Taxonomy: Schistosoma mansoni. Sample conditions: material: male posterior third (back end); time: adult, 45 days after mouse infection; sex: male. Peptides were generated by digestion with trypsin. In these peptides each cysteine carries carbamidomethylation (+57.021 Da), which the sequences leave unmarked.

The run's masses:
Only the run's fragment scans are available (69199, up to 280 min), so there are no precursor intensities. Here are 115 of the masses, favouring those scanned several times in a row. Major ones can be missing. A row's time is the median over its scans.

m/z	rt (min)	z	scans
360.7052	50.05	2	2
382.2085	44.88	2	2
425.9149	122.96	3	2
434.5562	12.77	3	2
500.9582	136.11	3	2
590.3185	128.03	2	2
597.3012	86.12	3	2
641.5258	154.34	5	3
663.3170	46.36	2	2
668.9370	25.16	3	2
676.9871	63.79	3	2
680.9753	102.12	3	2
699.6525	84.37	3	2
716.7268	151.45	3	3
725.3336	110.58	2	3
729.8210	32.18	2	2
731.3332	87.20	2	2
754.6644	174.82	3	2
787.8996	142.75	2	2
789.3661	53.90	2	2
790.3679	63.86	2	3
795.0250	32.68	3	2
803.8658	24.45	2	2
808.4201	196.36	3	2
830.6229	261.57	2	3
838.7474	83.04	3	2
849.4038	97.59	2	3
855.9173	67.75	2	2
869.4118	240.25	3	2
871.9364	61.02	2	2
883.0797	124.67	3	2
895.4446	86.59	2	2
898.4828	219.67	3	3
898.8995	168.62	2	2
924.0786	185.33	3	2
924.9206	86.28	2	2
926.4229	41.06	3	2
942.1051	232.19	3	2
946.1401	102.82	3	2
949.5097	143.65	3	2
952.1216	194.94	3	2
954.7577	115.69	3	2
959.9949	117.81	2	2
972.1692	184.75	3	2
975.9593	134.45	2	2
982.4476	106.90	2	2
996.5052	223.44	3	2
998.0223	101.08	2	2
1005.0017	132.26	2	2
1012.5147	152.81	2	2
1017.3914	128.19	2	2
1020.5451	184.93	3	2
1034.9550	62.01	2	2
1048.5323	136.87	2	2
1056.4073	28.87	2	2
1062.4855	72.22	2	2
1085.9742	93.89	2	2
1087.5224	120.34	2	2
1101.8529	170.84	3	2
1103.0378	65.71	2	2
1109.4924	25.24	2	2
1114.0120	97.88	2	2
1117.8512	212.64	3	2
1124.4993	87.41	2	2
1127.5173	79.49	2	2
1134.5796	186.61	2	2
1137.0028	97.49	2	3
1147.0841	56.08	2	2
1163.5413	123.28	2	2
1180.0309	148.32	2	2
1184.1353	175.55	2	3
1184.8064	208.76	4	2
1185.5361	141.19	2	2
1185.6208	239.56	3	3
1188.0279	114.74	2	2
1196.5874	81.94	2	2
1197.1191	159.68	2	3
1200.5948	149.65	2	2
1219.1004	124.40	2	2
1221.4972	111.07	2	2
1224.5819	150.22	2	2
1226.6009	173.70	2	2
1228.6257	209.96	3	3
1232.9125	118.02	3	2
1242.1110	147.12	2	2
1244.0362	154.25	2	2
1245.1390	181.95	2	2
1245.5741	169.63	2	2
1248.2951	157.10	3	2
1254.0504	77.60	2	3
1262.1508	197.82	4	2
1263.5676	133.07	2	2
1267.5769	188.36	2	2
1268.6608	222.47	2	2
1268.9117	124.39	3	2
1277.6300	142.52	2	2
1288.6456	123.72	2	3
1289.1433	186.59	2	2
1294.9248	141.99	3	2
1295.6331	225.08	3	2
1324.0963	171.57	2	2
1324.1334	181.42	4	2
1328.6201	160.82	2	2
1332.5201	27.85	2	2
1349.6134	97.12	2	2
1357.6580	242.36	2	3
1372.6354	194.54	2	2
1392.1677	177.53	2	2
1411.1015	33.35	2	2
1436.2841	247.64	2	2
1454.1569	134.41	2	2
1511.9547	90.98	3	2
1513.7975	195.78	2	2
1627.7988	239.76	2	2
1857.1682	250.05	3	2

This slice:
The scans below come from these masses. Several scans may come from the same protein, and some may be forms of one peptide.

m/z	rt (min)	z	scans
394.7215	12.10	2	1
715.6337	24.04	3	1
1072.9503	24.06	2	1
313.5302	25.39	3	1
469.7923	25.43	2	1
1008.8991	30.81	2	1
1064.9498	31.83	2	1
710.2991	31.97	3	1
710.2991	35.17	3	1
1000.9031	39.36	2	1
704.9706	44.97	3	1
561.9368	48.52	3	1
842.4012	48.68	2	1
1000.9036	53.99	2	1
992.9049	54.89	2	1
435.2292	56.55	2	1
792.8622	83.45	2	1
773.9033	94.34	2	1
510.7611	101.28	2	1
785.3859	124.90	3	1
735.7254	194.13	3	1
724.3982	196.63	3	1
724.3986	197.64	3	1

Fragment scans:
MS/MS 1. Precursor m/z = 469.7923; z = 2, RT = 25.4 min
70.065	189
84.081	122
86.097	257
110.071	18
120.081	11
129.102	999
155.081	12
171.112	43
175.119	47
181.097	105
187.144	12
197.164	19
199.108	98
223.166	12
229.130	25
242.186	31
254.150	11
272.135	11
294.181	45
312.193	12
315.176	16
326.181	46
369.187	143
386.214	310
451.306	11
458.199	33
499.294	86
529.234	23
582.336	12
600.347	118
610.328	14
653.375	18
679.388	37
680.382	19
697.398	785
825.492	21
Leading candidate: IKPTIPGGR - 0.99
Labelled peaks:
70.065	189	imm(P)
84.081	122	imm(K-NH3)
86.097	257	imm(L/I)
110.071	18	?
120.081	11	?
129.102	999	?
155.081	12	int. PG
171.112	43	int. PT-CO
175.119	47	y1
181.097	105	int. PT-H2O
187.144	12	?
197.164	19	?
199.108	98	int. PT
223.166	12	?
229.130	25	?
242.186	31	b2
254.150	11	?
272.135	11	y3-NH3
294.181	45	int. PTI-H2O
312.193	12	int. PTI
315.176	16	?
326.181	46	?
369.187	143	y4-NH3
386.214	310	y4
451.306	11	?
458.199	33	?
499.294	86	y5
529.234	23	?
582.336	12	y6-H2O
600.347	118	y6
610.328	14	?
653.375	18	?
679.388	37	y7-H2O
680.382	19	?
697.398	785	y7
825.492	21	y8

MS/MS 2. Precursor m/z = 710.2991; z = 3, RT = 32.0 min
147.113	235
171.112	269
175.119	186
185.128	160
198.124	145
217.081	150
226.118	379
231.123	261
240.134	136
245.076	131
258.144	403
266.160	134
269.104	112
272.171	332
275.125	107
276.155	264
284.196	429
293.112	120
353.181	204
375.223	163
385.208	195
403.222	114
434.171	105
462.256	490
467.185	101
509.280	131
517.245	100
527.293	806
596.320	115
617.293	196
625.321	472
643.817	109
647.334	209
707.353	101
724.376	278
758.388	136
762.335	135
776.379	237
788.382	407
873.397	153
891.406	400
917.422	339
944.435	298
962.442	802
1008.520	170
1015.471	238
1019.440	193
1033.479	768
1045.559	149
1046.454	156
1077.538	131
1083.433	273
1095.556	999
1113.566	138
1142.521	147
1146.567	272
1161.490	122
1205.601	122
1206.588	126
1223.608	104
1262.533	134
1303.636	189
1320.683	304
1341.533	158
Leading candidate: KHHMM(ox)GETDEEYYSVEK - 0.50; or KHHM(ox)MGETDEEYYSVEK - 0.50
Labelled peaks (best match):
147.113	235	y1
171.112	269	?
175.119	186	?
185.128	160	?
198.124	145	?
217.081	150	?
226.118	379	?
231.123	261	?
240.134	136	?
245.076	131	?
258.144	403	y2-H2O
266.160	134	b2
269.104	112	?
272.171	332	?
275.125	107	?
276.155	264	y2
284.196	429	?
293.112	120	?
353.181	204	?
375.223	163	y3
385.208	195	b3-H2O
403.222	114	b3
434.171	105	?
462.256	490	y4
467.185	101	?
509.280	131	?
517.245	100	?
527.293	806	?
596.320	115	?
617.293	196	b5-CH4SO
625.321	472	y5
643.817	109	?
647.334	209	?
707.353	101	?
724.376	278	?
758.388	136	?
762.335	135	?
776.379	237	?
788.382	407	y6
873.397	153	?
891.406	400	?
917.422	339	y7
944.435	298	?
962.442	802	?
1008.520	170	?
1015.471	238	?
1019.440	193	b9-CH4SO
1033.479	768	?
1045.559	149	?
1046.454	156	y8
1077.538	131	?
1083.433	273	b9
1095.556	999	?
1113.566	138	?
1142.521	147	?
1146.567	272	?
1161.490	122	y9
1205.601	122	?
1206.588	126	?
1223.608	104	?
1262.533	134	y10
1303.636	189	?
1320.683	304	?
1341.533	158	?

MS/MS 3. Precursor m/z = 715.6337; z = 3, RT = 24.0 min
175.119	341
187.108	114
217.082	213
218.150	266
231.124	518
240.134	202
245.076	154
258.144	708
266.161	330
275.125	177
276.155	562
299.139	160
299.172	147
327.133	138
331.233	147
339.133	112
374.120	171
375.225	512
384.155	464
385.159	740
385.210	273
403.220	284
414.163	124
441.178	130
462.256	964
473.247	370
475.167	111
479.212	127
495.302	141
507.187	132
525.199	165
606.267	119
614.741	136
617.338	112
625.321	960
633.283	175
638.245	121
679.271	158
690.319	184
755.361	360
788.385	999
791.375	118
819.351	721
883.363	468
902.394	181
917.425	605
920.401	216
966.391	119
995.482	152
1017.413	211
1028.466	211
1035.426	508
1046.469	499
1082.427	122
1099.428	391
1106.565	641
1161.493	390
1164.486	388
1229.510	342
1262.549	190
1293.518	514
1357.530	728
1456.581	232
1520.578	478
Leading candidate: KHHM(ox)M(ox)GETDEEYYSVEK - 0.99
Labelled peaks:
175.119	341	?
187.108	114	int. SV
217.082	213	int. TD
218.150	266	?
231.124	518	?
240.134	202	?
245.076	154	int. DE
258.144	708	y2-H2O
266.161	330	b2
275.125	177	int. HH
276.155	562	y2
299.139	160	int. YY-CO
299.172	147	?
327.133	138	int. YY
331.233	147	?
339.133	112	?
374.120	171	int. DEE
375.225	512	y3
384.155	464	?
385.159	740	?
385.210	273	b3-H2O
403.220	284	b3
414.163	124	int. YYS
441.178	130	?
462.256	964	y4
473.247	370	?
475.167	111	int. ETDE
479.212	127	int. YSVE
495.302	141	?
507.187	132	?
525.199	165	?
606.267	119	?
614.741	136	b10++
617.338	112	?
625.321	960	y5
633.283	175	?
638.245	121	?
679.271	158	b11++
690.319	184	b6-CH4SO
755.361	360	?
788.385	999	y6
791.375	118	?
819.351	721	?
883.363	468	b7
902.394	181	?
917.425	605	y7
920.401	216	b8-CH4SO
966.391	119	b8-H2O
995.482	152	?
1017.413	211	?
1028.466	211	y8-H2O
1035.426	508	b9-CH4SO
1046.469	499	y8
1082.427	122	?
1099.428	391	b9
1106.565	641	?
1161.493	390	y9
1164.486	388	?
1229.510	342	?
1262.549	190	y10
1293.518	514	b11-CH4SO
1357.530	728	b11
1456.581	232	b12-CH4SO
1520.578	478	b12

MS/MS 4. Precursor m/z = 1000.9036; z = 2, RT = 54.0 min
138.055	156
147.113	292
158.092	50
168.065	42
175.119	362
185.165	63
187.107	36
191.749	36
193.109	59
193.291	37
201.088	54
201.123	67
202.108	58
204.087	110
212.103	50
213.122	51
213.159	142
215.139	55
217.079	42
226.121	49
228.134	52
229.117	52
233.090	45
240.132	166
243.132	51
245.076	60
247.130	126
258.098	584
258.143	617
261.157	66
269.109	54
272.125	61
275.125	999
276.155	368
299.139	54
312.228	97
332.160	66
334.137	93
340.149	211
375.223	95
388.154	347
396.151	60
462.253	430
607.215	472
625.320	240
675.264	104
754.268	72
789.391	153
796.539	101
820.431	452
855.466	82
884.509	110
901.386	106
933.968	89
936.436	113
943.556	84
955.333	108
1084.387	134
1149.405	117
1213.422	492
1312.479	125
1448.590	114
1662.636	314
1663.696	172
Relative to scan 3, the neutral mass is about 144.09 Da lighter. The peaks in common include that scan's y2, y3, y4 and y5. Moved by the same mass, divided by the ion's charge: scan 3's b9 to 955.333 (b8 here), b11 to 1213.422 (b10 here), b11++ to 607.215 (b10++ here).
Leading candidate: HHMM(ox)GETDEEYYSVEK - 0.98
Labelled peaks:
138.055	156	?
147.113	292	y1
158.092	50	?
168.065	42	?
175.119	362	?
185.165	63	?
187.107	36	int. SV
191.749	36	?
193.109	59	?
193.291	37	?
201.088	54	?
201.123	67	int. VE-CO
202.108	58	?
204.087	110	?
212.103	50	?
213.122	51	?
213.159	142	?
215.139	55	?
217.079	42	int. TD
226.121	49	?
228.134	52	?
229.117	52	int. VE
233.090	45	?
240.132	166	?
243.132	51	?
245.076	60	int. DE
247.130	126	a2
258.098	584	?
258.143	617	y2-H2O
261.157	66	?
269.109	54	int. HM
272.125	61	?
275.125	999	b2
276.155	368	y2
299.139	54	?
312.228	97	?
332.160	66	?
334.137	93	?
340.149	211	?
375.223	95	y3
388.154	347	b3-H2O
396.151	60	?
462.253	430	y4
607.215	472	b10++
625.320	240	y5
675.264	104	b6-CH4SO
754.268	72	?
789.391	153	?
796.539	101	?
820.431	452	?
855.466	82	?
884.509	110	?
901.386	106	?
933.968	89	?
936.436	113	?
943.556	84	?
955.333	108	b8
1084.387	134	b9
1149.405	117	?
1213.422	492	b10
1312.479	125	b11-CH4SO
1448.590	114	?
1662.636	314	?
1663.696	172	?

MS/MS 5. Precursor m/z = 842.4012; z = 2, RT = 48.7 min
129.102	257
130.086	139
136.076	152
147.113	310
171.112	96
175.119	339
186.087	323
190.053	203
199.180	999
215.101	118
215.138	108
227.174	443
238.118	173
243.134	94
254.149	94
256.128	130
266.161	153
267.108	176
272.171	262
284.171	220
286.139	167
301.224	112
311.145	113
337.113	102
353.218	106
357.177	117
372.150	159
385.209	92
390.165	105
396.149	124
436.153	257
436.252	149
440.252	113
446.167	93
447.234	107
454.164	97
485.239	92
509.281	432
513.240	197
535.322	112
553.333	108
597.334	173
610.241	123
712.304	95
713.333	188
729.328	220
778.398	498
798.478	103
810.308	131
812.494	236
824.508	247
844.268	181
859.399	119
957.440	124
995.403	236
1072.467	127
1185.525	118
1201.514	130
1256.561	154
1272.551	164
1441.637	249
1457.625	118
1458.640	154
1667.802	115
Leading candidate: LIGQAEDVEH(ox)EYHK - 0.65
Labelled peaks:
129.102	257	y1-H2O
130.086	139	y1-NH3
136.076	152	imm(Y)
147.113	310	y1
171.112	96	?
175.119	339	?
186.087	323	?
190.053	203	?
199.180	999	a2
215.101	118	?
215.138	108	?
227.174	443	b2
238.118	173	?
243.134	94	?
254.149	94	?
256.128	130	?
266.161	153	y2-H2O
267.108	176	?
272.171	262	?
284.171	220	y2
286.139	167	?
301.224	112	?
311.145	113	?
337.113	102	?
353.218	106	?
357.177	117	?
372.150	159	?
385.209	92	?
390.165	105	?
396.149	124	?
436.153	257	?
436.252	149	?
440.252	113	?
446.167	93	int. H(ox)EY
447.234	107	y3
454.164	97	?
485.239	92	?
509.281	432	?
513.240	197	?
535.322	112	?
553.333	108	?
597.334	173	?
610.241	123	?
712.304	95	y5-NH3
713.333	188	?
729.328	220	y5
778.398	498	?
798.478	103	?
810.308	131	?
812.494	236	?
824.508	247	?
844.268	181	?
859.399	119	?
957.440	124	y7
995.403	236	?
1072.467	127	y8
1185.525	118	?
1201.514	130	y9
1256.561	154	?
1272.551	164	y10
1441.637	249	?
1457.625	118	y12
1458.640	154	y12 isotope
1667.802	115	?

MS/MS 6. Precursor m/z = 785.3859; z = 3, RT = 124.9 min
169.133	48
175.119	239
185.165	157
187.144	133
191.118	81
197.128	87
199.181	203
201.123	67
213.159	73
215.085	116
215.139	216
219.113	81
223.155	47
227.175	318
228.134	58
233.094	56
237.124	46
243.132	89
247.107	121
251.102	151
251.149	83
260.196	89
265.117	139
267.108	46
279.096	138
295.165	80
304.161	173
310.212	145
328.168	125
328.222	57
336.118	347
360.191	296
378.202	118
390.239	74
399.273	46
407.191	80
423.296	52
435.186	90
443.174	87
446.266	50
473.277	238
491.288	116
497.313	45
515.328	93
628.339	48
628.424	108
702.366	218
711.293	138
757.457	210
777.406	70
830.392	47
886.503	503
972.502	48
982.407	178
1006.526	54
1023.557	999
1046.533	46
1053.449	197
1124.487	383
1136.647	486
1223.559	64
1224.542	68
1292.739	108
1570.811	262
Leading candidate: GRAESIRM(ox)TLVAAGVDYEDER - 0.90
Labelled peaks:
169.133	48	?
175.119	239	y1
185.165	157	?
187.144	133	?
191.118	81	?
197.128	87	?
199.181	203	?
201.123	67	?
213.159	73	?
215.085	116	?
215.139	216	?
219.113	81	?
223.155	47	?
227.175	318	?
228.134	58	?
233.094	56	?
237.124	46	?
243.132	89	?
247.107	121	?
251.102	151	?
251.149	83	?
260.196	89	?
265.117	139	?
267.108	46	?
279.096	138	?
295.165	80	?
304.161	173	y2
310.212	145	?
328.168	125	?
328.222	57	?
336.118	347	?
360.191	296	?
378.202	118	?
390.239	74	?
399.273	46	?
407.191	80	?
423.296	52	?
435.186	90	?
443.174	87	?
446.266	50	?
473.277	238	?
491.288	116	?
497.313	45	?
515.328	93	?
628.339	48	?
628.424	108	?
702.366	218	?
711.293	138	y5
757.457	210	?
777.406	70	?
830.392	47	?
886.503	503	?
972.502	48	?
982.407	178	y8
1006.526	54	?
1023.557	999	?
1046.533	46	?
1053.449	197	y9
1124.487	383	y10
1136.647	486	?
1223.559	64	y11
1224.542	68	?
1292.739	108	?
1570.811	262	?
Likely interfering peptide: DYGVLHEELGVALR [z=2] - 279.096 -> b2, 336.118 -> b3, 435.186 -> b4, 515.328 -> y5, 757.457 -> y7, 886.503 -> y8, 1023.557 -> y9, 1136.647 -> y10, 1292.739 -> y12

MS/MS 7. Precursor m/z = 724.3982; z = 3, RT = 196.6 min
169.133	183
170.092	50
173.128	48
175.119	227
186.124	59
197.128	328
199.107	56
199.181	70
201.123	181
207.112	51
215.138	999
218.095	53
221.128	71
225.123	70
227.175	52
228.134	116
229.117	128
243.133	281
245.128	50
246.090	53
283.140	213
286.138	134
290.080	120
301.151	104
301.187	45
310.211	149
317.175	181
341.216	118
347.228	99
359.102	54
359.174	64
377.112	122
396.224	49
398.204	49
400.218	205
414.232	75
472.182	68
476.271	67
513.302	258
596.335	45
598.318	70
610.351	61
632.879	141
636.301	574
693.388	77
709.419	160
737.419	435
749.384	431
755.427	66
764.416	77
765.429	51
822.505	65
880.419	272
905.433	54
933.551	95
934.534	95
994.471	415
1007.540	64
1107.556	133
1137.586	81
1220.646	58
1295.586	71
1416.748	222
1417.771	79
Leading candidate: EILN(deam)GKVPVLLNMICESLK - 0.90
Labelled peaks:
169.133	183	int. VP-CO
170.092	50	?
173.128	48	int. SL-CO
175.119	227	?
186.124	59	int. GK
197.128	328	int. VP
199.107	56	?
199.181	70	int. IL-CO
201.123	181	int. SL
207.112	51	?
215.138	999	a2
218.095	53	int. NM-CO
221.128	71	?
225.123	70	b2-H2O
227.175	52	int. IL
228.134	116	int. LN
229.117	128	int. LN(deam)
243.133	281	b2
245.128	50	?
246.090	53	int. NM
283.140	213	?
286.138	134	int. LN(deam)G
290.080	120	int. CE
301.151	104	int. N(deam)GK
301.187	45	?
310.211	149	int. PVL
317.175	181	?
341.216	118	int. LLN
347.228	99	y3
359.102	54	int. CES-H2O
359.174	64	int. LNM
377.112	122	int. CES
396.224	49	?
398.204	49	?
400.218	205	int. N(deam)GKV
414.232	75	int. LN(deam)GK
472.182	68	?
476.271	67	y4
513.302	258	?
596.335	45	?
598.318	70	?
610.351	61	?
632.879	141	?
636.301	574	y5
693.388	77	?
709.419	160	?
737.419	435	b7-H2O
749.384	431	y6
755.427	66	b7
764.416	77	?
765.429	51	?
822.505	65	?
880.419	272	y7
905.433	54	?
933.551	95	?
934.534	95	?
994.471	415	y8
1007.540	64	?
1107.556	133	y9
1137.586	81	?
1220.646	58	y10
1295.586	71	?
1416.748	222	y12
1417.771	79	?

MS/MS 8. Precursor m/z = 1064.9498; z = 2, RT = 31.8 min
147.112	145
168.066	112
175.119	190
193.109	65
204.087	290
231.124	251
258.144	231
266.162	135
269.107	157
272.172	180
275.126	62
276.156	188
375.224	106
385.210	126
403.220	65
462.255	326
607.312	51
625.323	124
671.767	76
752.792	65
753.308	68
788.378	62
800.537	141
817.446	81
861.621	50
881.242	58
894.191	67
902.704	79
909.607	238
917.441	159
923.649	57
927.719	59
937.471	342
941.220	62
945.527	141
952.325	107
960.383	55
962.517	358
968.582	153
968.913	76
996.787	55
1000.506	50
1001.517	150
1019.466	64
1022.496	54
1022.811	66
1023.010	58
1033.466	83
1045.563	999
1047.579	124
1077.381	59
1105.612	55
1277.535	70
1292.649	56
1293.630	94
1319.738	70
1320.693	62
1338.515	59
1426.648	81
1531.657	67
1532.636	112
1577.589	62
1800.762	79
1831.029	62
Against scan 3, the neutral mass is about 15.99 Da lighter. Shared peaks include that scan's b2, b3, y2, y3, y4, y5 and y6.
Leading candidate: KHHMM(ox)GETDEEYYSVEK - 0.55; or KHHM(ox)MGETDEEYYSVEK - 0.45
Labelled peaks (best match):
147.112	145	y1
168.066	112	?
175.119	190	?
193.109	65	?
204.087	290	?
231.124	251	?
258.144	231	y2-H2O
266.162	135	b2
269.107	157	?
272.172	180	?
275.126	62	?
276.156	188	y2
375.224	106	y3
385.210	126	b3-H2O
403.220	65	b3
462.255	326	y4
607.312	51	y5-H2O
625.323	124	y5
671.767	76	?
752.792	65	b12++
753.308	68	?
788.378	62	y6
800.537	141	?
817.446	81	?
861.621	50	?
881.242	58	?
894.191	67	?
902.704	79	?
909.607	238	?
917.441	159	?
923.649	57	?
927.719	59	?
937.471	342	?
941.220	62	?
945.527	141	?
952.325	107	?
960.383	55	?
962.517	358	?
968.582	153	?
968.913	76	?
996.787	55	?
1000.506	50	?
1001.517	150	?
1019.466	64	?
1022.496	54	?
1022.811	66	?
1023.010	58	?
1033.466	83	?
1045.563	999	?
1047.579	124	?
1077.381	59	?
1105.612	55	?
1277.535	70	?
1292.649	56	?
1293.630	94	?
1319.738	70	?
1320.693	62	?
1338.515	59	?
1426.648	81	?
1531.657	67	?
1532.636	112	?
1577.589	62	?
1800.762	79	?
1831.029	62	?

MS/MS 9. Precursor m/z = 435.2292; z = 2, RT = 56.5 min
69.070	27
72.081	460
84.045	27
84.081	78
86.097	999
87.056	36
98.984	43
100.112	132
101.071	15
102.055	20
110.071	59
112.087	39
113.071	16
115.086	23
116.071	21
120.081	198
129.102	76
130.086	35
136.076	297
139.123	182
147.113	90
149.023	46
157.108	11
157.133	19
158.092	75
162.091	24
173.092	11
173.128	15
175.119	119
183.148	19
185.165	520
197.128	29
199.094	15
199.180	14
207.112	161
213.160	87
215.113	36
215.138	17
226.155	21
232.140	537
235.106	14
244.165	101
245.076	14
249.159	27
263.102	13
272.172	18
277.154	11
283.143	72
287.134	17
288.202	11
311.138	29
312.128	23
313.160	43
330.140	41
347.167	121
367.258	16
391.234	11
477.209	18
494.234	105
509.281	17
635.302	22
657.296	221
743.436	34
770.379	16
Leading candidate: VIYFDGR - 0.99
Labelled peaks:
69.070	27	?
72.081	460	imm(V)
84.045	27	?
84.081	78	?
86.097	999	imm(L/I)
87.056	36	?
98.984	43	?
100.112	132	?
101.071	15	?
102.055	20	?
110.071	59	?
112.087	39	imm(R-NH3)
113.071	16	?
115.086	23	?
116.071	21	?
120.081	198	imm(F)
129.102	76	?
130.086	35	?
136.076	297	imm(Y)
139.123	182	?
147.113	90	?
149.023	46	?
157.108	11	y1-H2O
157.133	19	?
158.092	75	y1-NH3
162.091	24	?
173.092	11	?
173.128	15	?
175.119	119	y1
183.148	19	?
185.165	520	a2
197.128	29	?
199.094	15	?
199.180	14	?
207.112	161	?
213.160	87	b2
215.113	36	y2-NH3
215.138	17	?
226.155	21	?
232.140	537	y2
235.106	14	int. FD-CO
244.165	101	?
245.076	14	?
249.159	27	int. IY-CO
263.102	13	int. FD
272.172	18	?
277.154	11	int. IY
283.143	72	int. YF-CO
287.134	17	?
288.202	11	?
311.138	29	int. YF
312.128	23	?
313.160	43	?
330.140	41	y3-NH3
347.167	121	y3
367.258	16	?
391.234	11	?
477.209	18	y4-NH3
494.234	105	y4
509.281	17	?
635.302	22	?
657.296	221	y5
743.436	34	?
770.379	16	y6

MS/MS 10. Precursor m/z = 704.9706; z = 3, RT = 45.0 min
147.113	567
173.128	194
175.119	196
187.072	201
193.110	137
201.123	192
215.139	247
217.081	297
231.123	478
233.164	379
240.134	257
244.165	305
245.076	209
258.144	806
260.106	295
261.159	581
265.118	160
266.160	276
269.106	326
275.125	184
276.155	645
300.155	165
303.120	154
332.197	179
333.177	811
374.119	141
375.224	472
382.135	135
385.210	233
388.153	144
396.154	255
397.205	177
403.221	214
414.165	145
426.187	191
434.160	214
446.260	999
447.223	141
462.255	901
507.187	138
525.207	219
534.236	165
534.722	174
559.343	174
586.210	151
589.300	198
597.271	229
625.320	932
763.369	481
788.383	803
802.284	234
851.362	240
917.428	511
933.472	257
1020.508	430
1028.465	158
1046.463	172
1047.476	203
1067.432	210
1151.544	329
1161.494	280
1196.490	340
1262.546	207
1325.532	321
Compared with scan 3, the neutral mass is about 31.99 Da lighter. The peaks in common include that scan's y3, y4, y5, y6, y7, y8, y9 and y10. Shifted by that mass: that scan's b7 to 851.362, b9 to 1067.432, b11 to 1325.532.
Leading candidate: KHHMMGETDEEYYSVEK - 0.99
Labelled peaks:
147.113	567	y1
173.128	194	?
175.119	196	?
187.072	201	int. GE
193.110	137	b3-H2O++
201.123	192	?
215.139	247	?
217.081	297	int. TD
231.123	478	?
233.164	379	?
240.134	257	?
244.165	305	?
245.076	209	int. DE
258.144	806	y2-H2O
260.106	295	?
261.159	581	?
265.118	160	?
266.160	276	b2
269.106	326	int. HM
275.125	184	int. HH
276.155	645	y2
300.155	165	?
303.120	154	?
332.197	179	?
333.177	811	?
374.119	141	int. DEE
375.224	472	y3
382.135	135	?
385.210	233	b3-H2O
388.153	144	?
396.154	255	int. YYS-H2O
397.205	177	?
403.221	214	b3
414.165	145	int. YYS
426.187	191	b7++
434.160	214	?
446.260	999	?
447.223	141	?
462.255	901	y4
507.187	138	?
525.207	219	?
534.236	165	?
534.722	174	?
559.343	174	?
586.210	151	?
589.300	198	?
597.271	229	?
625.320	932	y5
763.369	481	?
788.383	803	y6
802.284	234	?
851.362	240	b7
917.428	511	y7
933.472	257	?
1020.508	430	?
1028.465	158	y8-H2O
1046.463	172	y8
1047.476	203	?
1067.432	210	b9
1151.544	329	?
1161.494	280	y9
1196.490	340	b10
1262.546	207	y10
1325.532	321	b11

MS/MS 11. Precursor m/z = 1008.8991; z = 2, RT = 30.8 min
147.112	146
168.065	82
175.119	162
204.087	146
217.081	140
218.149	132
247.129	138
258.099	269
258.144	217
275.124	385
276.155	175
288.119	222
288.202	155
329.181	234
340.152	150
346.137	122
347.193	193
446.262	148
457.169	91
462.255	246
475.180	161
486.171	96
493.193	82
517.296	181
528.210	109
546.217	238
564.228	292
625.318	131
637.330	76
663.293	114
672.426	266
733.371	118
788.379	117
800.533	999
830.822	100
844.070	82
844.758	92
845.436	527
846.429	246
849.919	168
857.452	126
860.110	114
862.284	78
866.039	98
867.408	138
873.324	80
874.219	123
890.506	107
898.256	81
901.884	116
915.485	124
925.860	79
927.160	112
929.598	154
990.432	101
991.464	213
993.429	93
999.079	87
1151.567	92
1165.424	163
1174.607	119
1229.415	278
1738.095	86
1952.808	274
Against scan 4, this peptide measures about 15.99 Da heavier. The peaks in common include scan 4's b2, y1, y2, y4 and y5. Moved by the same mass: that scan's b10 to 1229.415.
Leading candidate: HHM(ox)M(ox)GETDEEYYSVEK - 0.90
Labelled peaks:
147.112	146	y1
168.065	82	?
175.119	162	?
204.087	146	?
217.081	140	?
218.149	132	?
247.129	138	a2
258.099	269	?
258.144	217	y2-H2O
275.124	385	b2
276.155	175	y2
288.119	222	?
288.202	155	?
329.181	234	?
340.152	150	?
346.137	122	?
347.193	193	?
446.262	148	?
457.169	91	?
462.255	246	y4
475.180	161	?
486.171	96	b8++
493.193	82	?
517.296	181	?
528.210	109	?
546.217	238	?
564.228	292	?
625.318	131	y5
637.330	76	?
663.293	114	?
672.426	266	?
733.371	118	?
788.379	117	y6
800.533	999	?
830.822	100	?
844.070	82	?
844.758	92	?
845.436	527	?
846.429	246	?
849.919	168	?
857.452	126	?
860.110	114	?
862.284	78	?
866.039	98	?
867.408	138	?
873.324	80	?
874.219	123	?
890.506	107	?
898.256	81	?
901.884	116	?
915.485	124	?
925.860	79	?
927.160	112	?
929.598	154	?
990.432	101	?
991.464	213	?
993.429	93	?
999.079	87	?
1151.567	92	?
1165.424	163	b10-CH4SO
1174.607	119	?
1229.415	278	b10
1738.095	86	?
1952.808	274	?

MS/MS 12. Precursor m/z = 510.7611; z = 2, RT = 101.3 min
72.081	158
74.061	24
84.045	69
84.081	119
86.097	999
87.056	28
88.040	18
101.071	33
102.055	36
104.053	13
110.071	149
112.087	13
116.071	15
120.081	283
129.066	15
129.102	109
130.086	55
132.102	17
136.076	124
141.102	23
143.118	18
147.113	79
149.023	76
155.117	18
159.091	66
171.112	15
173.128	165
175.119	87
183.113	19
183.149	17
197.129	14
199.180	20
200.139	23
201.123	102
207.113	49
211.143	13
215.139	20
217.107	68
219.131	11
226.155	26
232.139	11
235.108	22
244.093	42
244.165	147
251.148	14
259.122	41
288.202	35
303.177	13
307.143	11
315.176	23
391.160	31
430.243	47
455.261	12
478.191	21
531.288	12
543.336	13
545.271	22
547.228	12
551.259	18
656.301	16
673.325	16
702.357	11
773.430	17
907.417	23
Leading candidate: ISFQDWPK - 0.99
Labelled peaks:
72.081	158	?
74.061	24	?
84.045	69	imm(Q-NH3)
84.081	119	imm(K-NH3)
86.097	999	imm(L/I)
87.056	28	?
88.040	18	imm(D)
101.071	33	imm(Q)
102.055	36	?
104.053	13	?
110.071	149	?
112.087	13	?
116.071	15	?
120.081	283	imm(F)
129.066	15	?
129.102	109	y1-H2O
130.086	55	y1-NH3
132.102	17	?
136.076	124	?
141.102	23	?
143.118	18	?
147.113	79	y1
149.023	76	?
155.117	18	?
159.091	66	imm(W)
171.112	15	?
173.128	165	a2
175.119	87	?
183.113	19	b2-H2O
183.149	17	?
197.129	14	?
199.180	20	?
200.139	23	?
201.123	102	b2
207.113	49	int. SF-CO
211.143	13	?
215.139	20	?
217.107	68	?
219.131	11	?
226.155	26	y2-H2O
232.139	11	?
235.108	22	int. SF
244.093	42	int. QD
244.165	147	y2
251.148	14	?
259.122	41	?
288.202	35	?
303.177	13	?
307.143	11	?
315.176	23	?
391.160	31	int. FQD
430.243	47	y3
455.261	12	?
478.191	21	int. SFQD
531.288	12	?
543.336	13	?
545.271	22	y4
547.228	12	?
551.259	18	?
656.301	16	y5-NH3
673.325	16	y5
702.357	11	?
773.430	17	?
907.417	23	y7

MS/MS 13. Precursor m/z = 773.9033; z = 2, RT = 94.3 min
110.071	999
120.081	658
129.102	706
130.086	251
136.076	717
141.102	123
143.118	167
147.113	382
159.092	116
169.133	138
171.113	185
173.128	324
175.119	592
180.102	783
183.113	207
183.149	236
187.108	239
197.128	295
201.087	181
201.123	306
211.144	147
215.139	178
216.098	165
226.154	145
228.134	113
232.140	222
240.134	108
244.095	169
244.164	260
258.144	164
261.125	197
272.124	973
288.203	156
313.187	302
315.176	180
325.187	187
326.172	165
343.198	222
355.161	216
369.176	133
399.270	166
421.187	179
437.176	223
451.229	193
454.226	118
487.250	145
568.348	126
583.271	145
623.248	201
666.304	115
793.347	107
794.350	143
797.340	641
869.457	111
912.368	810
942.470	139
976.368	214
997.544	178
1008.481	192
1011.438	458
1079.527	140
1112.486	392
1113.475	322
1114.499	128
Leading candidate: (ac)-AGEHIKVIYFDGR - 0.90
Labelled peaks:
110.071	999	imm(H)
120.081	658	imm(F)
129.102	706	?
130.086	251	?
136.076	717	imm(Y)
141.102	123	?
143.118	167	?
147.113	382	?
159.092	116	?
169.133	138	?
171.113	185	?
173.128	324	?
175.119	592	y1
180.102	783	?
183.113	207	?
183.149	236	?
187.108	239	?
197.128	295	?
201.087	181	?
201.123	306	?
211.144	147	?
215.139	178	?
216.098	165	?
226.154	145	?
228.134	113	?
232.140	222	y2
240.134	108	?
244.095	169	?
244.164	260	?
258.144	164	?
261.125	197	?
272.124	973	a3
288.203	156	?
313.187	302	?
315.176	180	?
325.187	187	?
326.172	165	?
343.198	222	?
355.161	216	?
369.176	133	?
399.270	166	?
421.187	179	?
437.176	223	b4
451.229	193	?
454.226	118	?
487.250	145	?
568.348	126	?
583.271	145	?
623.248	201	?
666.304	115	?
793.347	107	?
794.350	143	?
797.340	641	?
869.457	111	y7
912.368	810	?
942.470	139	?
976.368	214	?
997.544	178	y8
1008.481	192	?
1011.438	458	?
1079.527	140	?
1112.486	392	?
1113.475	322	?
1114.499	128	?

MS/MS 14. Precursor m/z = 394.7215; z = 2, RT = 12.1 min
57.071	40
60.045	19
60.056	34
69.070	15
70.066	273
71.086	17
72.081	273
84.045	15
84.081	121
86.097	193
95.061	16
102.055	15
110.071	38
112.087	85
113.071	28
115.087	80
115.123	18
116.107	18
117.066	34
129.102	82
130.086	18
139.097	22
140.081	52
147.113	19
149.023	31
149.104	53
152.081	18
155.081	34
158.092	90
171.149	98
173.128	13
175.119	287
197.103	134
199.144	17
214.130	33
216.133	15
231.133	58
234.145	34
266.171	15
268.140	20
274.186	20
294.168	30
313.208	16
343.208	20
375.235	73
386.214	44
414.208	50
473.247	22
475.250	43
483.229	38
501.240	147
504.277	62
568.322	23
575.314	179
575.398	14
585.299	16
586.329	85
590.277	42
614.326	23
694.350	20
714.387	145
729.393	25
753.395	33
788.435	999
Leading candidate: GRAESIR - 0.99
Labelled peaks:
57.071	40	?
60.045	19	imm(S)
60.056	34	?
69.070	15	?
70.066	273	?
71.086	17	?
72.081	273	?
84.045	15	imm(E-H2O)
84.081	121	?
86.097	193	imm(L/I)
95.061	16	?
102.055	15	imm(E)
110.071	38	?
112.087	85	imm(R-NH3)
113.071	28	?
115.087	80	?
115.123	18	?
116.107	18	?
117.066	34	?
129.102	82	?
130.086	18	?
139.097	22	?
140.081	52	?
147.113	19	?
149.023	31	?
149.104	53	?
152.081	18	?
155.081	34	?
158.092	90	y1-NH3
171.149	98	?
173.128	13	?
175.119	287	y1
197.103	134	b2-NH3
199.144	17	?
214.130	33	b2
216.133	15	?
231.133	58	?
234.145	34	?
266.171	15	?
268.140	20	b3-NH3
274.186	20	?
294.168	30	?
313.208	16	?
343.208	20	?
375.235	73	y3
386.214	44	a4
414.208	50	b4
473.247	22	a5
475.250	43	?
483.229	38	b5-H2O
501.240	147	b5
504.277	62	y4
568.322	23	?
575.314	179	y5
575.398	14	?
585.299	16	?
586.329	85	a6
590.277	42	?
614.326	23	b6
694.350	20	?
714.387	145	y6-NH3
729.393	25	?
753.395	33	?
788.435	999	p

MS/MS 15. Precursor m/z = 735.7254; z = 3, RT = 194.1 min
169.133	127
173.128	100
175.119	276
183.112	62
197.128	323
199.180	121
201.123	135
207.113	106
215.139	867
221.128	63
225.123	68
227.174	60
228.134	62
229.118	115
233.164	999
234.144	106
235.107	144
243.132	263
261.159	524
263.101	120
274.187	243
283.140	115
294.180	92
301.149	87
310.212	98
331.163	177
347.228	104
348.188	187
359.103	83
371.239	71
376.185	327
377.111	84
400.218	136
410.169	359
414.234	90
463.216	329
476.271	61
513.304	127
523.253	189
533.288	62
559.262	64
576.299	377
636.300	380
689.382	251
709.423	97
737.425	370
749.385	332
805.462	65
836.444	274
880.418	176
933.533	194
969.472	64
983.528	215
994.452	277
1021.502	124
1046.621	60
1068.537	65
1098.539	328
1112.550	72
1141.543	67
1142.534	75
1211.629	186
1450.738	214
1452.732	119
Leading candidate: EILN(deam)GKVPVLFNMICESLK - 0.90
Labelled peaks:
169.133	127	?
173.128	100	?
175.119	276	?
183.112	62	?
197.128	323	?
199.180	121	?
201.123	135	?
207.113	106	?
215.139	867	a2
221.128	63	?
225.123	68	b2-H2O
227.174	60	?
228.134	62	?
229.118	115	?
233.164	999	?
234.144	106	?
235.107	144	?
243.132	263	b2
261.159	524	?
263.101	120	?
274.187	243	?
283.140	115	?
294.180	92	?
301.149	87	int. N(deam)GK
310.212	98	int. PVL
331.163	177	?
347.228	104	y3
348.188	187	?
359.103	83	int. CES-H2O
371.239	71	?
376.185	327	?
377.111	84	int. CES
400.218	136	int. N(deam)GKV
410.169	359	?
414.234	90	int. LN(deam)GK
463.216	329	?
476.271	61	y4
513.304	127	?
523.253	189	?
533.288	62	?
559.262	64	?
576.299	377	?
636.300	380	y5
689.382	251	?
709.423	97	?
737.425	370	b7-H2O
749.385	332	y6
805.462	65	?
836.444	274	?
880.418	176	y7
933.533	194	b9-H2O
969.472	64	?
983.528	215	?
994.452	277	y8
1021.502	124	b18-NH3++
1046.621	60	b10-H2O
1068.537	65	?
1098.539	328	?
1112.550	72	?
1141.543	67	y9
1142.534	75	?
1211.629	186	?
1450.738	214	y12
1452.732	119	?

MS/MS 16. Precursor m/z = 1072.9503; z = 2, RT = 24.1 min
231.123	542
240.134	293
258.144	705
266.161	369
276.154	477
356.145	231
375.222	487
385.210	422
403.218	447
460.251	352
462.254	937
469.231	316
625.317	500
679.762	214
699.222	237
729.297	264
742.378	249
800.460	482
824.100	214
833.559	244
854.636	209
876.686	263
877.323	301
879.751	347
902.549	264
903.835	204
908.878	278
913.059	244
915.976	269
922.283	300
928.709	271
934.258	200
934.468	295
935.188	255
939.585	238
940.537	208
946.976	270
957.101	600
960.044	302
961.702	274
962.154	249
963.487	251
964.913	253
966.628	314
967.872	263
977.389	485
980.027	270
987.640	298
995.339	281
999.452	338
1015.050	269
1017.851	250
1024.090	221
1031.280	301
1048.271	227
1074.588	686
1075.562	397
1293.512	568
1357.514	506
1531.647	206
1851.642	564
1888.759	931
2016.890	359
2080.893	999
The same neutral mass as scan 3, at another charge and at about the same time. Shared peaks include scan 3's b2, b3, b11, y2, y3, y4 and y5.
Leading candidate: KHHM(ox)M(ox)GETDEEYYSVEK - 0.90
Labelled peaks:
231.123	542	?
240.134	293	?
258.144	705	y2-H2O
266.161	369	b2
276.154	477	y2
356.145	231	?
375.222	487	y3
385.210	422	b3-H2O
403.218	447	b3
460.251	352	?
462.254	937	y4
469.231	316	?
625.317	500	y5
679.762	214	?
699.222	237	?
729.297	264	?
742.378	249	?
800.460	482	?
824.100	214	?
833.559	244	?
854.636	209	?
876.686	263	?
877.323	301	b14-NH3++
879.751	347	?
902.549	264	?
903.835	204	?
908.878	278	?
913.059	244	?
915.976	269	?
922.283	300	?
928.709	271	?
934.258	200	?
934.468	295	?
935.188	255	?
939.585	238	?
940.537	208	?
946.976	270	?
957.101	600	?
960.044	302	?
961.702	274	?
962.154	249	?
963.487	251	?
964.913	253	?
966.628	314	?
967.872	263	?
977.389	485	?
980.027	270	?
987.640	298	?
995.339	281	?
999.452	338	?
1015.050	269	?
1017.851	250	?
1024.090	221	?
1031.280	301	?
1048.271	227	?
1074.588	686	?
1075.562	397	?
1293.512	568	b11-CH4SO
1357.514	506	b11
1531.647	206	?
1851.642	564	?
1888.759	931	?
2016.890	359	?
2080.893	999	?

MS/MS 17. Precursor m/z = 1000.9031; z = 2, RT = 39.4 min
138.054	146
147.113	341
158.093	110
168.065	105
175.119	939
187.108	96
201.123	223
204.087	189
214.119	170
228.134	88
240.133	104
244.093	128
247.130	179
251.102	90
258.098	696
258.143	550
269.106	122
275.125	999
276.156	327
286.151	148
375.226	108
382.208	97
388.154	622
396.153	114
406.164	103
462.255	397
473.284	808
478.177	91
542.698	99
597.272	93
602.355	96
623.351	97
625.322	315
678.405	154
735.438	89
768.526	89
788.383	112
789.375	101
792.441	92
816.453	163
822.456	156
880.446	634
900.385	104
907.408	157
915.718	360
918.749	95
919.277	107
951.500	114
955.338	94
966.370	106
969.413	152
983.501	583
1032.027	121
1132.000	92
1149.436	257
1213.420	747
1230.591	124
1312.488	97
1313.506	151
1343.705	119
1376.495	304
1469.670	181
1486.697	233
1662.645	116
The same precursor as scan 4, but 15 min earlier. Recurring here: scan 4's b2, b8, b10, y1, y2, y3, y4 and y5.
Leading candidate: HHMM(ox)GETDEEYYSVEK - 0.99
Labelled peaks:
138.054	146	?
147.113	341	y1
158.093	110	?
168.065	105	?
175.119	939	?
187.108	96	?
201.123	223	?
204.087	189	?
214.119	170	?
228.134	88	?
240.133	104	?
244.093	128	?
247.130	179	a2
251.102	90	?
258.098	696	?
258.143	550	y2-H2O
269.106	122	?
275.125	999	b2
276.156	327	y2
286.151	148	?
375.226	108	y3
382.208	97	?
388.154	622	b3-H2O
396.153	114	?
406.164	103	b3
462.255	397	y4
473.284	808	?
478.177	91	b8++
542.698	99	b9++
597.272	93	?
602.355	96	?
623.351	97	?
625.322	315	y5
678.405	154	?
735.438	89	?
768.526	89	?
788.383	112	y6
789.375	101	?
792.441	92	?
816.453	163	?
822.456	156	?
880.446	634	?
900.385	104	y7-NH3
907.408	157	?
915.718	360	?
918.749	95	?
919.277	107	?
951.500	114	?
955.338	94	b8
966.370	106	?
969.413	152	?
983.501	583	?
1032.027	121	?
1132.000	92	?
1149.436	257	b10-CH4SO
1213.420	747	b10
1230.591	124	?
1312.488	97	b11-CH4SO
1313.506	151	?
1343.705	119	?
1376.495	304	b11
1469.670	181	?
1486.697	233	?
1662.645	116	?

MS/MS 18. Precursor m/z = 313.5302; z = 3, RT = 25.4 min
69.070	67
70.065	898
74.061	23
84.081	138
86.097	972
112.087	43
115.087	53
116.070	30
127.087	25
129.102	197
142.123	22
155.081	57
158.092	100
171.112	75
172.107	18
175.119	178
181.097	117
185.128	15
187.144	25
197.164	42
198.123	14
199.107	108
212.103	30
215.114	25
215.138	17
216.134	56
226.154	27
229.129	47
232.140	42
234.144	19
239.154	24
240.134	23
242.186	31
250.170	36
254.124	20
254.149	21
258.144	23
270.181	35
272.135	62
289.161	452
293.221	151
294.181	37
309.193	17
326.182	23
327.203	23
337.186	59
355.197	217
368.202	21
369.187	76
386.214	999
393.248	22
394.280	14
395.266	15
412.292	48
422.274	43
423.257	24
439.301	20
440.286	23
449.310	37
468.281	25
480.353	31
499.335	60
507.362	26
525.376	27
Same neutral mass as scan 1, in a different charge state and at about the same time. The peaks in common include that scan's b2, y1 and y4.
Leading candidate: IKPTIPGGR - 0.98
Labelled peaks:
69.070	67	?
70.065	898	imm(P)
74.061	23	imm(T)
84.081	138	imm(K-NH3)
86.097	972	imm(L/I)
112.087	43	imm(R-NH3)
115.087	53	?
116.070	30	?
127.087	25	int. PG-CO
129.102	197	?
142.123	22	?
155.081	57	int. PG
158.092	100	y1-NH3
171.112	75	int. PT-CO
172.107	18	?
175.119	178	y1
181.097	117	int. PT-H2O
185.128	15	?
187.144	25	int. TI-CO
197.164	42	?
198.123	14	?
199.107	108	int. PT
212.103	30	int. PGG
215.114	25	y2-NH3
215.138	17	int. TI
216.134	56	?
226.154	27	int. KP
229.129	47	?
232.140	42	y2
234.144	19	?
239.154	24	?
240.134	23	?
242.186	31	b2
250.170	36	?
254.124	20	?
254.149	21	?
258.144	23	?
270.181	35	?
272.135	62	y3-NH3
289.161	452	y3
293.221	151	?
294.181	37	?
309.193	17	int. KPT-H2O
326.182	23	?
327.203	23	int. KPT
337.186	59	?
355.197	217	?
368.202	21	y4-H2O
369.187	76	y4-NH3
386.214	999	y4
393.248	22	?
394.280	14	?
395.266	15	?
412.292	48	a4
422.274	43	b4-H2O
423.257	24	b4-NH3
439.301	20	?
440.286	23	b4
449.310	37	?
468.281	25	?
480.353	31	?
499.335	60	?
507.362	26	?
525.376	27	?

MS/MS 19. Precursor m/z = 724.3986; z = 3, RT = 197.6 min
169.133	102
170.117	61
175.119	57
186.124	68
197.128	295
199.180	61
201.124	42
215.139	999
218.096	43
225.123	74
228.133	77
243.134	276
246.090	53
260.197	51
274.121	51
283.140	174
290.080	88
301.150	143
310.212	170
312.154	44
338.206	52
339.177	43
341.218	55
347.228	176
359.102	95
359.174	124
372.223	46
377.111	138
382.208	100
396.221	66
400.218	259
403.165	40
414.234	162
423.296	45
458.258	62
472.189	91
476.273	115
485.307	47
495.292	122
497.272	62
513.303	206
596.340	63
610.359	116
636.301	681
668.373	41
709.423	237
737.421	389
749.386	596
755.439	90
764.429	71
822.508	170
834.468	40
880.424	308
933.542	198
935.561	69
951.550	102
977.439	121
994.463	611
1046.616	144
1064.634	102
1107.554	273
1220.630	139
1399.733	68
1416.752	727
Same precursor as scan 7. Shared peaks include that scan's y4, y5, y6, y7, y8, y9, y10 and y12.
Leading candidate: EILN(deam)GKVPVLLNMICESLK - 0.90
Labelled peaks:
169.133	102	int. VP-CO
170.117	61	?
175.119	57	?
186.124	68	int. GK
197.128	295	int. VP
199.180	61	?
201.124	42	int. SL
215.139	999	a2
218.096	43	int. NM-CO
225.123	74	b2-H2O
228.133	77	int. LN
243.134	276	b2
246.090	53	int. NM
260.197	51	y2
274.121	51	int. IC
283.140	174	?
290.080	88	int. CE
301.150	143	int. N(deam)GK
310.212	170	int. PVL
312.154	44	?
338.206	52	b3-H2O
339.177	43	?
341.218	55	int. LLN
347.228	176	y3
359.102	95	int. CES-H2O
359.174	124	int. LNM
372.223	46	?
377.111	138	int. CES
382.208	100	?
396.221	66	?
400.218	259	int. N(deam)GKV
403.165	40	int. ICE
414.234	162	int. LN(deam)GK
423.296	45	int. PVLL
458.258	62	y4-H2O
472.189	91	?
476.273	115	y4
485.307	47	?
495.292	122	?
497.272	62	?
513.303	206	?
596.340	63	?
610.359	116	?
636.301	681	y5
668.373	41	?
709.423	237	?
737.421	389	b7-H2O
749.386	596	y6
755.439	90	?
764.429	71	?
822.508	170	?
834.468	40	b8-H2O
880.424	308	y7
933.542	198	b9-H2O
935.561	69	?
951.550	102	b9
977.439	121	y8-NH3
994.463	611	y8
1046.616	144	b10-H2O
1064.634	102	b10
1107.554	273	y9
1220.630	139	y10
1399.733	68	y12-NH3
1416.752	727	y12

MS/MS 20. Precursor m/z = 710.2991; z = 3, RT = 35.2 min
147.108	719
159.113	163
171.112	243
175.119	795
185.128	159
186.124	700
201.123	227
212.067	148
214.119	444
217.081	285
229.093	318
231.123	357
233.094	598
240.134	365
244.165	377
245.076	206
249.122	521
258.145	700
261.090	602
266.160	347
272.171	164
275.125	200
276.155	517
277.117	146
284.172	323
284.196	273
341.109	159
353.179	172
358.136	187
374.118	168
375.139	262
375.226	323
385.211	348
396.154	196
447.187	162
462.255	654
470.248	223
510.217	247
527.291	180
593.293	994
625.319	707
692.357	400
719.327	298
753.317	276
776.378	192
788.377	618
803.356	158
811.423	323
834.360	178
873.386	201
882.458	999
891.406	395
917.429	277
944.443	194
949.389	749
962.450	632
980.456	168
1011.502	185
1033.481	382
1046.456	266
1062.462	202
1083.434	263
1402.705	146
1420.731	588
Relative to scan 3, the neutral mass is about 16.00 Da lighter. Recurring here: scan 3's b2, y2, y3, y4, y5, y6, y7 and y8. Moved by the same mass: scan 3's b9 to 1083.434.
Leading candidate: KHHM(ox)MGETDEEYYSVEK - 0.55; or KHHMM(ox)GETDEEYYSVEK - 0.45
Labelled peaks (best match):
147.108	719	?
159.113	163	?
171.112	243	?
175.119	795	?
185.128	159	?
186.124	700	?
201.123	227	?
212.067	148	?
214.119	444	?
217.081	285	?
229.093	318	?
231.123	357	?
233.094	598	?
240.134	365	?
244.165	377	?
245.076	206	?
249.122	521	?
258.145	700	y2-H2O
261.090	602	?
266.160	347	b2
272.171	164	?
275.125	200	?
276.155	517	y2
277.117	146	?
284.172	323	?
284.196	273	?
341.109	159	?
353.179	172	?
358.136	187	?
374.118	168	int. DEE
375.139	262	?
375.226	323	y3
385.211	348	b3-H2O
396.154	196	?
447.187	162	?
462.255	654	y4
470.248	223	?
510.217	247	?
527.291	180	?
593.293	994	?
625.319	707	y5
692.357	400	?
719.327	298	?
753.317	276	?
776.378	192	?
788.377	618	y6
803.356	158	b7-CH4SO
811.423	323	?
834.360	178	?
873.386	201	?
882.458	999	?
891.406	395	?
917.429	277	y7
944.443	194	?
949.389	749	?
962.450	632	?
980.456	168	?
1011.502	185	?
1033.481	382	?
1046.456	266	y8
1062.462	202	?
1083.434	263	b9
1402.705	146	?
1420.731	588	?

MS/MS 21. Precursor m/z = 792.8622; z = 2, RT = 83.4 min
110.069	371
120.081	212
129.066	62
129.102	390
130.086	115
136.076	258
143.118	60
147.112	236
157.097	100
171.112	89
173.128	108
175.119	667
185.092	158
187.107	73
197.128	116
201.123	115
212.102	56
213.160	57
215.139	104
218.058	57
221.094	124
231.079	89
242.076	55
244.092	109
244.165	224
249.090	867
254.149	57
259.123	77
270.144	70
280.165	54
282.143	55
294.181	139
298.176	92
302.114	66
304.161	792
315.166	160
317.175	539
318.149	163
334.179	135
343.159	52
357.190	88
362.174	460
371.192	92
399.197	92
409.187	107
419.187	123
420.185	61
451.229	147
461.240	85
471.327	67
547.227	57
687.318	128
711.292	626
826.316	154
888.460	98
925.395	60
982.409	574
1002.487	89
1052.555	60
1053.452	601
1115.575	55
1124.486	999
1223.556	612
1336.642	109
Relative to scan 6, the neutral mass is about 769.43 Da lighter. The peaks in common include that scan's y1, y2, y5, y8, y9, y10 and y11.
Leading candidate: M(ox)TLVAAGVDYEDER - 0.99
Labelled peaks:
110.069	371	?
120.081	212	?
129.066	62	int. AG
129.102	390	int. GV-CO
130.086	115	?
136.076	258	imm(Y)
143.118	60	int. VA-CO
147.112	236	?
157.097	100	int. GV
171.112	89	int. VA
173.128	108	?
175.119	667	y1
185.092	158	b2-CH4SO
187.107	73	?
197.128	116	int. TL-H2O
201.123	115	?
212.102	56	?
213.160	57	int. LV
215.139	104	int. TL
218.058	57	?
221.094	124	a2
231.079	89	b2-H2O
242.076	55	?
244.092	109	?
244.165	224	?
249.090	867	b2
254.149	57	?
259.123	77	?
270.144	70	?
280.165	54	?
282.143	55	?
294.181	139	?
298.176	92	b3-CH4SO
302.114	66	?
304.161	792	y2
315.166	160	?
317.175	539	?
318.149	163	?
334.179	135	a3
343.159	52	int. AGVD
357.190	88	?
362.174	460	b3
371.192	92	?
399.197	92	?
409.187	107	?
419.187	123	y3
420.185	61	?
451.229	147	?
461.240	85	b4
471.327	67	?
547.227	57	?
687.318	128	?
711.292	626	y5
826.316	154	y6
888.460	98	?
925.395	60	y7
982.409	574	y8
1002.487	89	?
1052.555	60	?
1053.452	601	y9
1115.575	55	?
1124.486	999	y10
1223.556	612	y11
1336.642	109	y12

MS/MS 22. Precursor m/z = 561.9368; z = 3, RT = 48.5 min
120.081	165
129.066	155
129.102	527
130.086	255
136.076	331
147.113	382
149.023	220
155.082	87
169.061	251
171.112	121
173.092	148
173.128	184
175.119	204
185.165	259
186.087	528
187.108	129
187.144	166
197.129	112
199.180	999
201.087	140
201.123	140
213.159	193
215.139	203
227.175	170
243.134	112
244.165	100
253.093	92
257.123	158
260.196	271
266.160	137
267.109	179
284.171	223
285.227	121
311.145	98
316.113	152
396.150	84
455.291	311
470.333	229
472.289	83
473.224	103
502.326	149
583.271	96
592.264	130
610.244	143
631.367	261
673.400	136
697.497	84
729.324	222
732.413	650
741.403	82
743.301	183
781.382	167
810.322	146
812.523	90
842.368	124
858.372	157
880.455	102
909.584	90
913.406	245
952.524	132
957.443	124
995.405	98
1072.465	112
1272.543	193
Leading candidate: LIGQAEDVEH(ox)EYHK - 0.55
Labelled peaks:
120.081	165	?
129.066	155	?
129.102	527	y1-H2O
130.086	255	y1-NH3
136.076	331	imm(Y)
147.113	382	y1
149.023	220	?
155.082	87	?
169.061	251	?
171.112	121	?
173.092	148	?
173.128	184	?
175.119	204	?
185.165	259	?
186.087	528	?
187.108	129	?
187.144	166	?
197.129	112	?
199.180	999	a2
201.087	140	?
201.123	140	?
213.159	193	?
215.139	203	?
227.175	170	b2
243.134	112	?
244.165	100	?
253.093	92	?
257.123	158	int. GQA
260.196	271	?
266.160	137	y2-H2O
267.109	179	?
284.171	223	y2
285.227	121	?
311.145	98	?
316.113	152	int. AED
396.150	84	?
455.291	311	?
470.333	229	?
472.289	83	?
473.224	103	?
502.326	149	?
583.271	96	?
592.264	130	?
610.244	143	?
631.367	261	?
673.400	136	?
697.497	84	?
729.324	222	y5
732.413	650	?
741.403	82	?
743.301	183	?
781.382	167	?
810.322	146	?
812.523	90	?
842.368	124	?
858.372	157	y6
880.455	102	?
909.584	90	?
913.406	245	?
952.524	132	?
957.443	124	y7
995.405	98	?
1072.465	112	y8
1272.543	193	y10

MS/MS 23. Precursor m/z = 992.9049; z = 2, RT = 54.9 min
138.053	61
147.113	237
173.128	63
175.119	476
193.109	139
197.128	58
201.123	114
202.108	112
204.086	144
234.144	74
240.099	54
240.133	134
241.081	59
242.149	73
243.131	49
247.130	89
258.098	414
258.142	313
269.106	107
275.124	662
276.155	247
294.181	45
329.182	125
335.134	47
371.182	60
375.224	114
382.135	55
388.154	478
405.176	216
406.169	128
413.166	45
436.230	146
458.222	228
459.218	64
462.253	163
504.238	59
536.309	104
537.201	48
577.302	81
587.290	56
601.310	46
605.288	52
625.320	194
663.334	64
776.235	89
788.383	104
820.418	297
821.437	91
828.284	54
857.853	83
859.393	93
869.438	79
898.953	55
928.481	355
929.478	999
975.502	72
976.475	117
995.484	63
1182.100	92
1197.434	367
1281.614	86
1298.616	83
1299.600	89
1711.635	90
Against scan 17, the neutral mass is about 16.00 Da lighter. Recurring here: that scan's b2, b3, y1, y2, y3, y4, y5 and y6. Shifted by that mass: scan 17's b10 to 1197.434.
Leading candidate: HHMMGETDEEYYSVEK - 0.99
Labelled peaks:
138.053	61	?
147.113	237	y1
173.128	63	?
175.119	476	?
193.109	139	?
197.128	58	?
201.123	114	?
202.108	112	?
204.086	144	?
234.144	74	?
240.099	54	?
240.133	134	?
241.081	59	?
242.149	73	?
243.131	49	?
247.130	89	a2
258.098	414	?
258.142	313	y2-H2O
269.106	107	?
275.124	662	b2
276.155	247	y2
294.181	45	?
329.182	125	?
335.134	47	?
371.182	60	?
375.224	114	y3
382.135	55	?
388.154	478	b3-H2O
405.176	216	?
406.169	128	b3
413.166	45	?
436.230	146	?
458.222	228	?
459.218	64	?
462.253	163	y4
504.238	59	?
536.309	104	?
537.201	48	b4
577.302	81	?
587.290	56	?
601.310	46	?
605.288	52	?
625.320	194	y5
663.334	64	?
776.235	89	?
788.383	104	y6
820.418	297	?
821.437	91	?
828.284	54	?
857.853	83	?
859.393	93	?
869.438	79	?
898.953	55	?
928.481	355	?
929.478	999	?
975.502	72	?
976.475	117	?
995.484	63	?
1182.100	92	?
1197.434	367	b10
1281.614	86	?
1298.616	83	?
1299.600	89	?
1711.635	90	?

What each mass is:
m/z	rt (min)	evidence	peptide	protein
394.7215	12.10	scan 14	GRAESIR	GST28
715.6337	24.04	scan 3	KHHM(ox)M(ox)GETDEEYYSVEK	GST28
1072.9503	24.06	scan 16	KHHM(ox)M(ox)GETDEEYYSVEK	GST28
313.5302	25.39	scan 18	IKPTIPGGR	GST28
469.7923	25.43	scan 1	IKPTIPGGR	GST28
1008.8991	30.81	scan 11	HHM(ox)M(ox)GETDEEYYSVEK	GST28
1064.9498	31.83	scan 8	KHHMM(ox)GETDEEYYSVEK (site uncertain)	GST28
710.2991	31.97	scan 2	KHHMM(ox)GETDEEYYSVEK (site uncertain)	GST28
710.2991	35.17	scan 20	KHHM(ox)MGETDEEYYSVEK (site uncertain)	GST28
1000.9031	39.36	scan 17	HHMM(ox)GETDEEYYSVEK	GST28
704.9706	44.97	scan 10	KHHMMGETDEEYYSVEK	GST28
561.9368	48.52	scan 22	LIGQAEDVEH(ox)EYHK (uncertain)	GST28, if the peptide is right
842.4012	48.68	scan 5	LIGQAEDVEH(ox)EYHK (uncertain)	GST28, if the peptide is right
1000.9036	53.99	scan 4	HHMM(ox)GETDEEYYSVEK	GST28
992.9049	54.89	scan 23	HHMMGETDEEYYSVEK	GST28
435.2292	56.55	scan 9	VIYFDGR	GST28
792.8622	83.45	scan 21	M(ox)TLVAAGVDYEDER	GST28
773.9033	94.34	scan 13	(ac)-AGEHIKVIYFDGR	GST28
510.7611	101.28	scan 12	ISFQDWPK	GST28
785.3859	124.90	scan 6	GRAESIRM(ox)TLVAAGVDYEDER	GST28
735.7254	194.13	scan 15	EILN(deam)GKVPVLFNMICESLK	a variant or close relative of GST28
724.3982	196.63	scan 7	EILN(deam)GKVPVLLNMICESLK	GST28
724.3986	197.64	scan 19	EILN(deam)GKVPVLLNMICESLK	GST28

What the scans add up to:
- Scans 1, 2, 3, 4, 6, 7, 8, 9, 10, 11, 12, 13, 14, 15, 16, 17, 18, 19, 20, 21 and 23: 11 peptides of Glutathione S-transferase class-mu 28 kDa isozyme (GST28, P09792) or of its close relatives. Scans 5 and 22 may belong here too.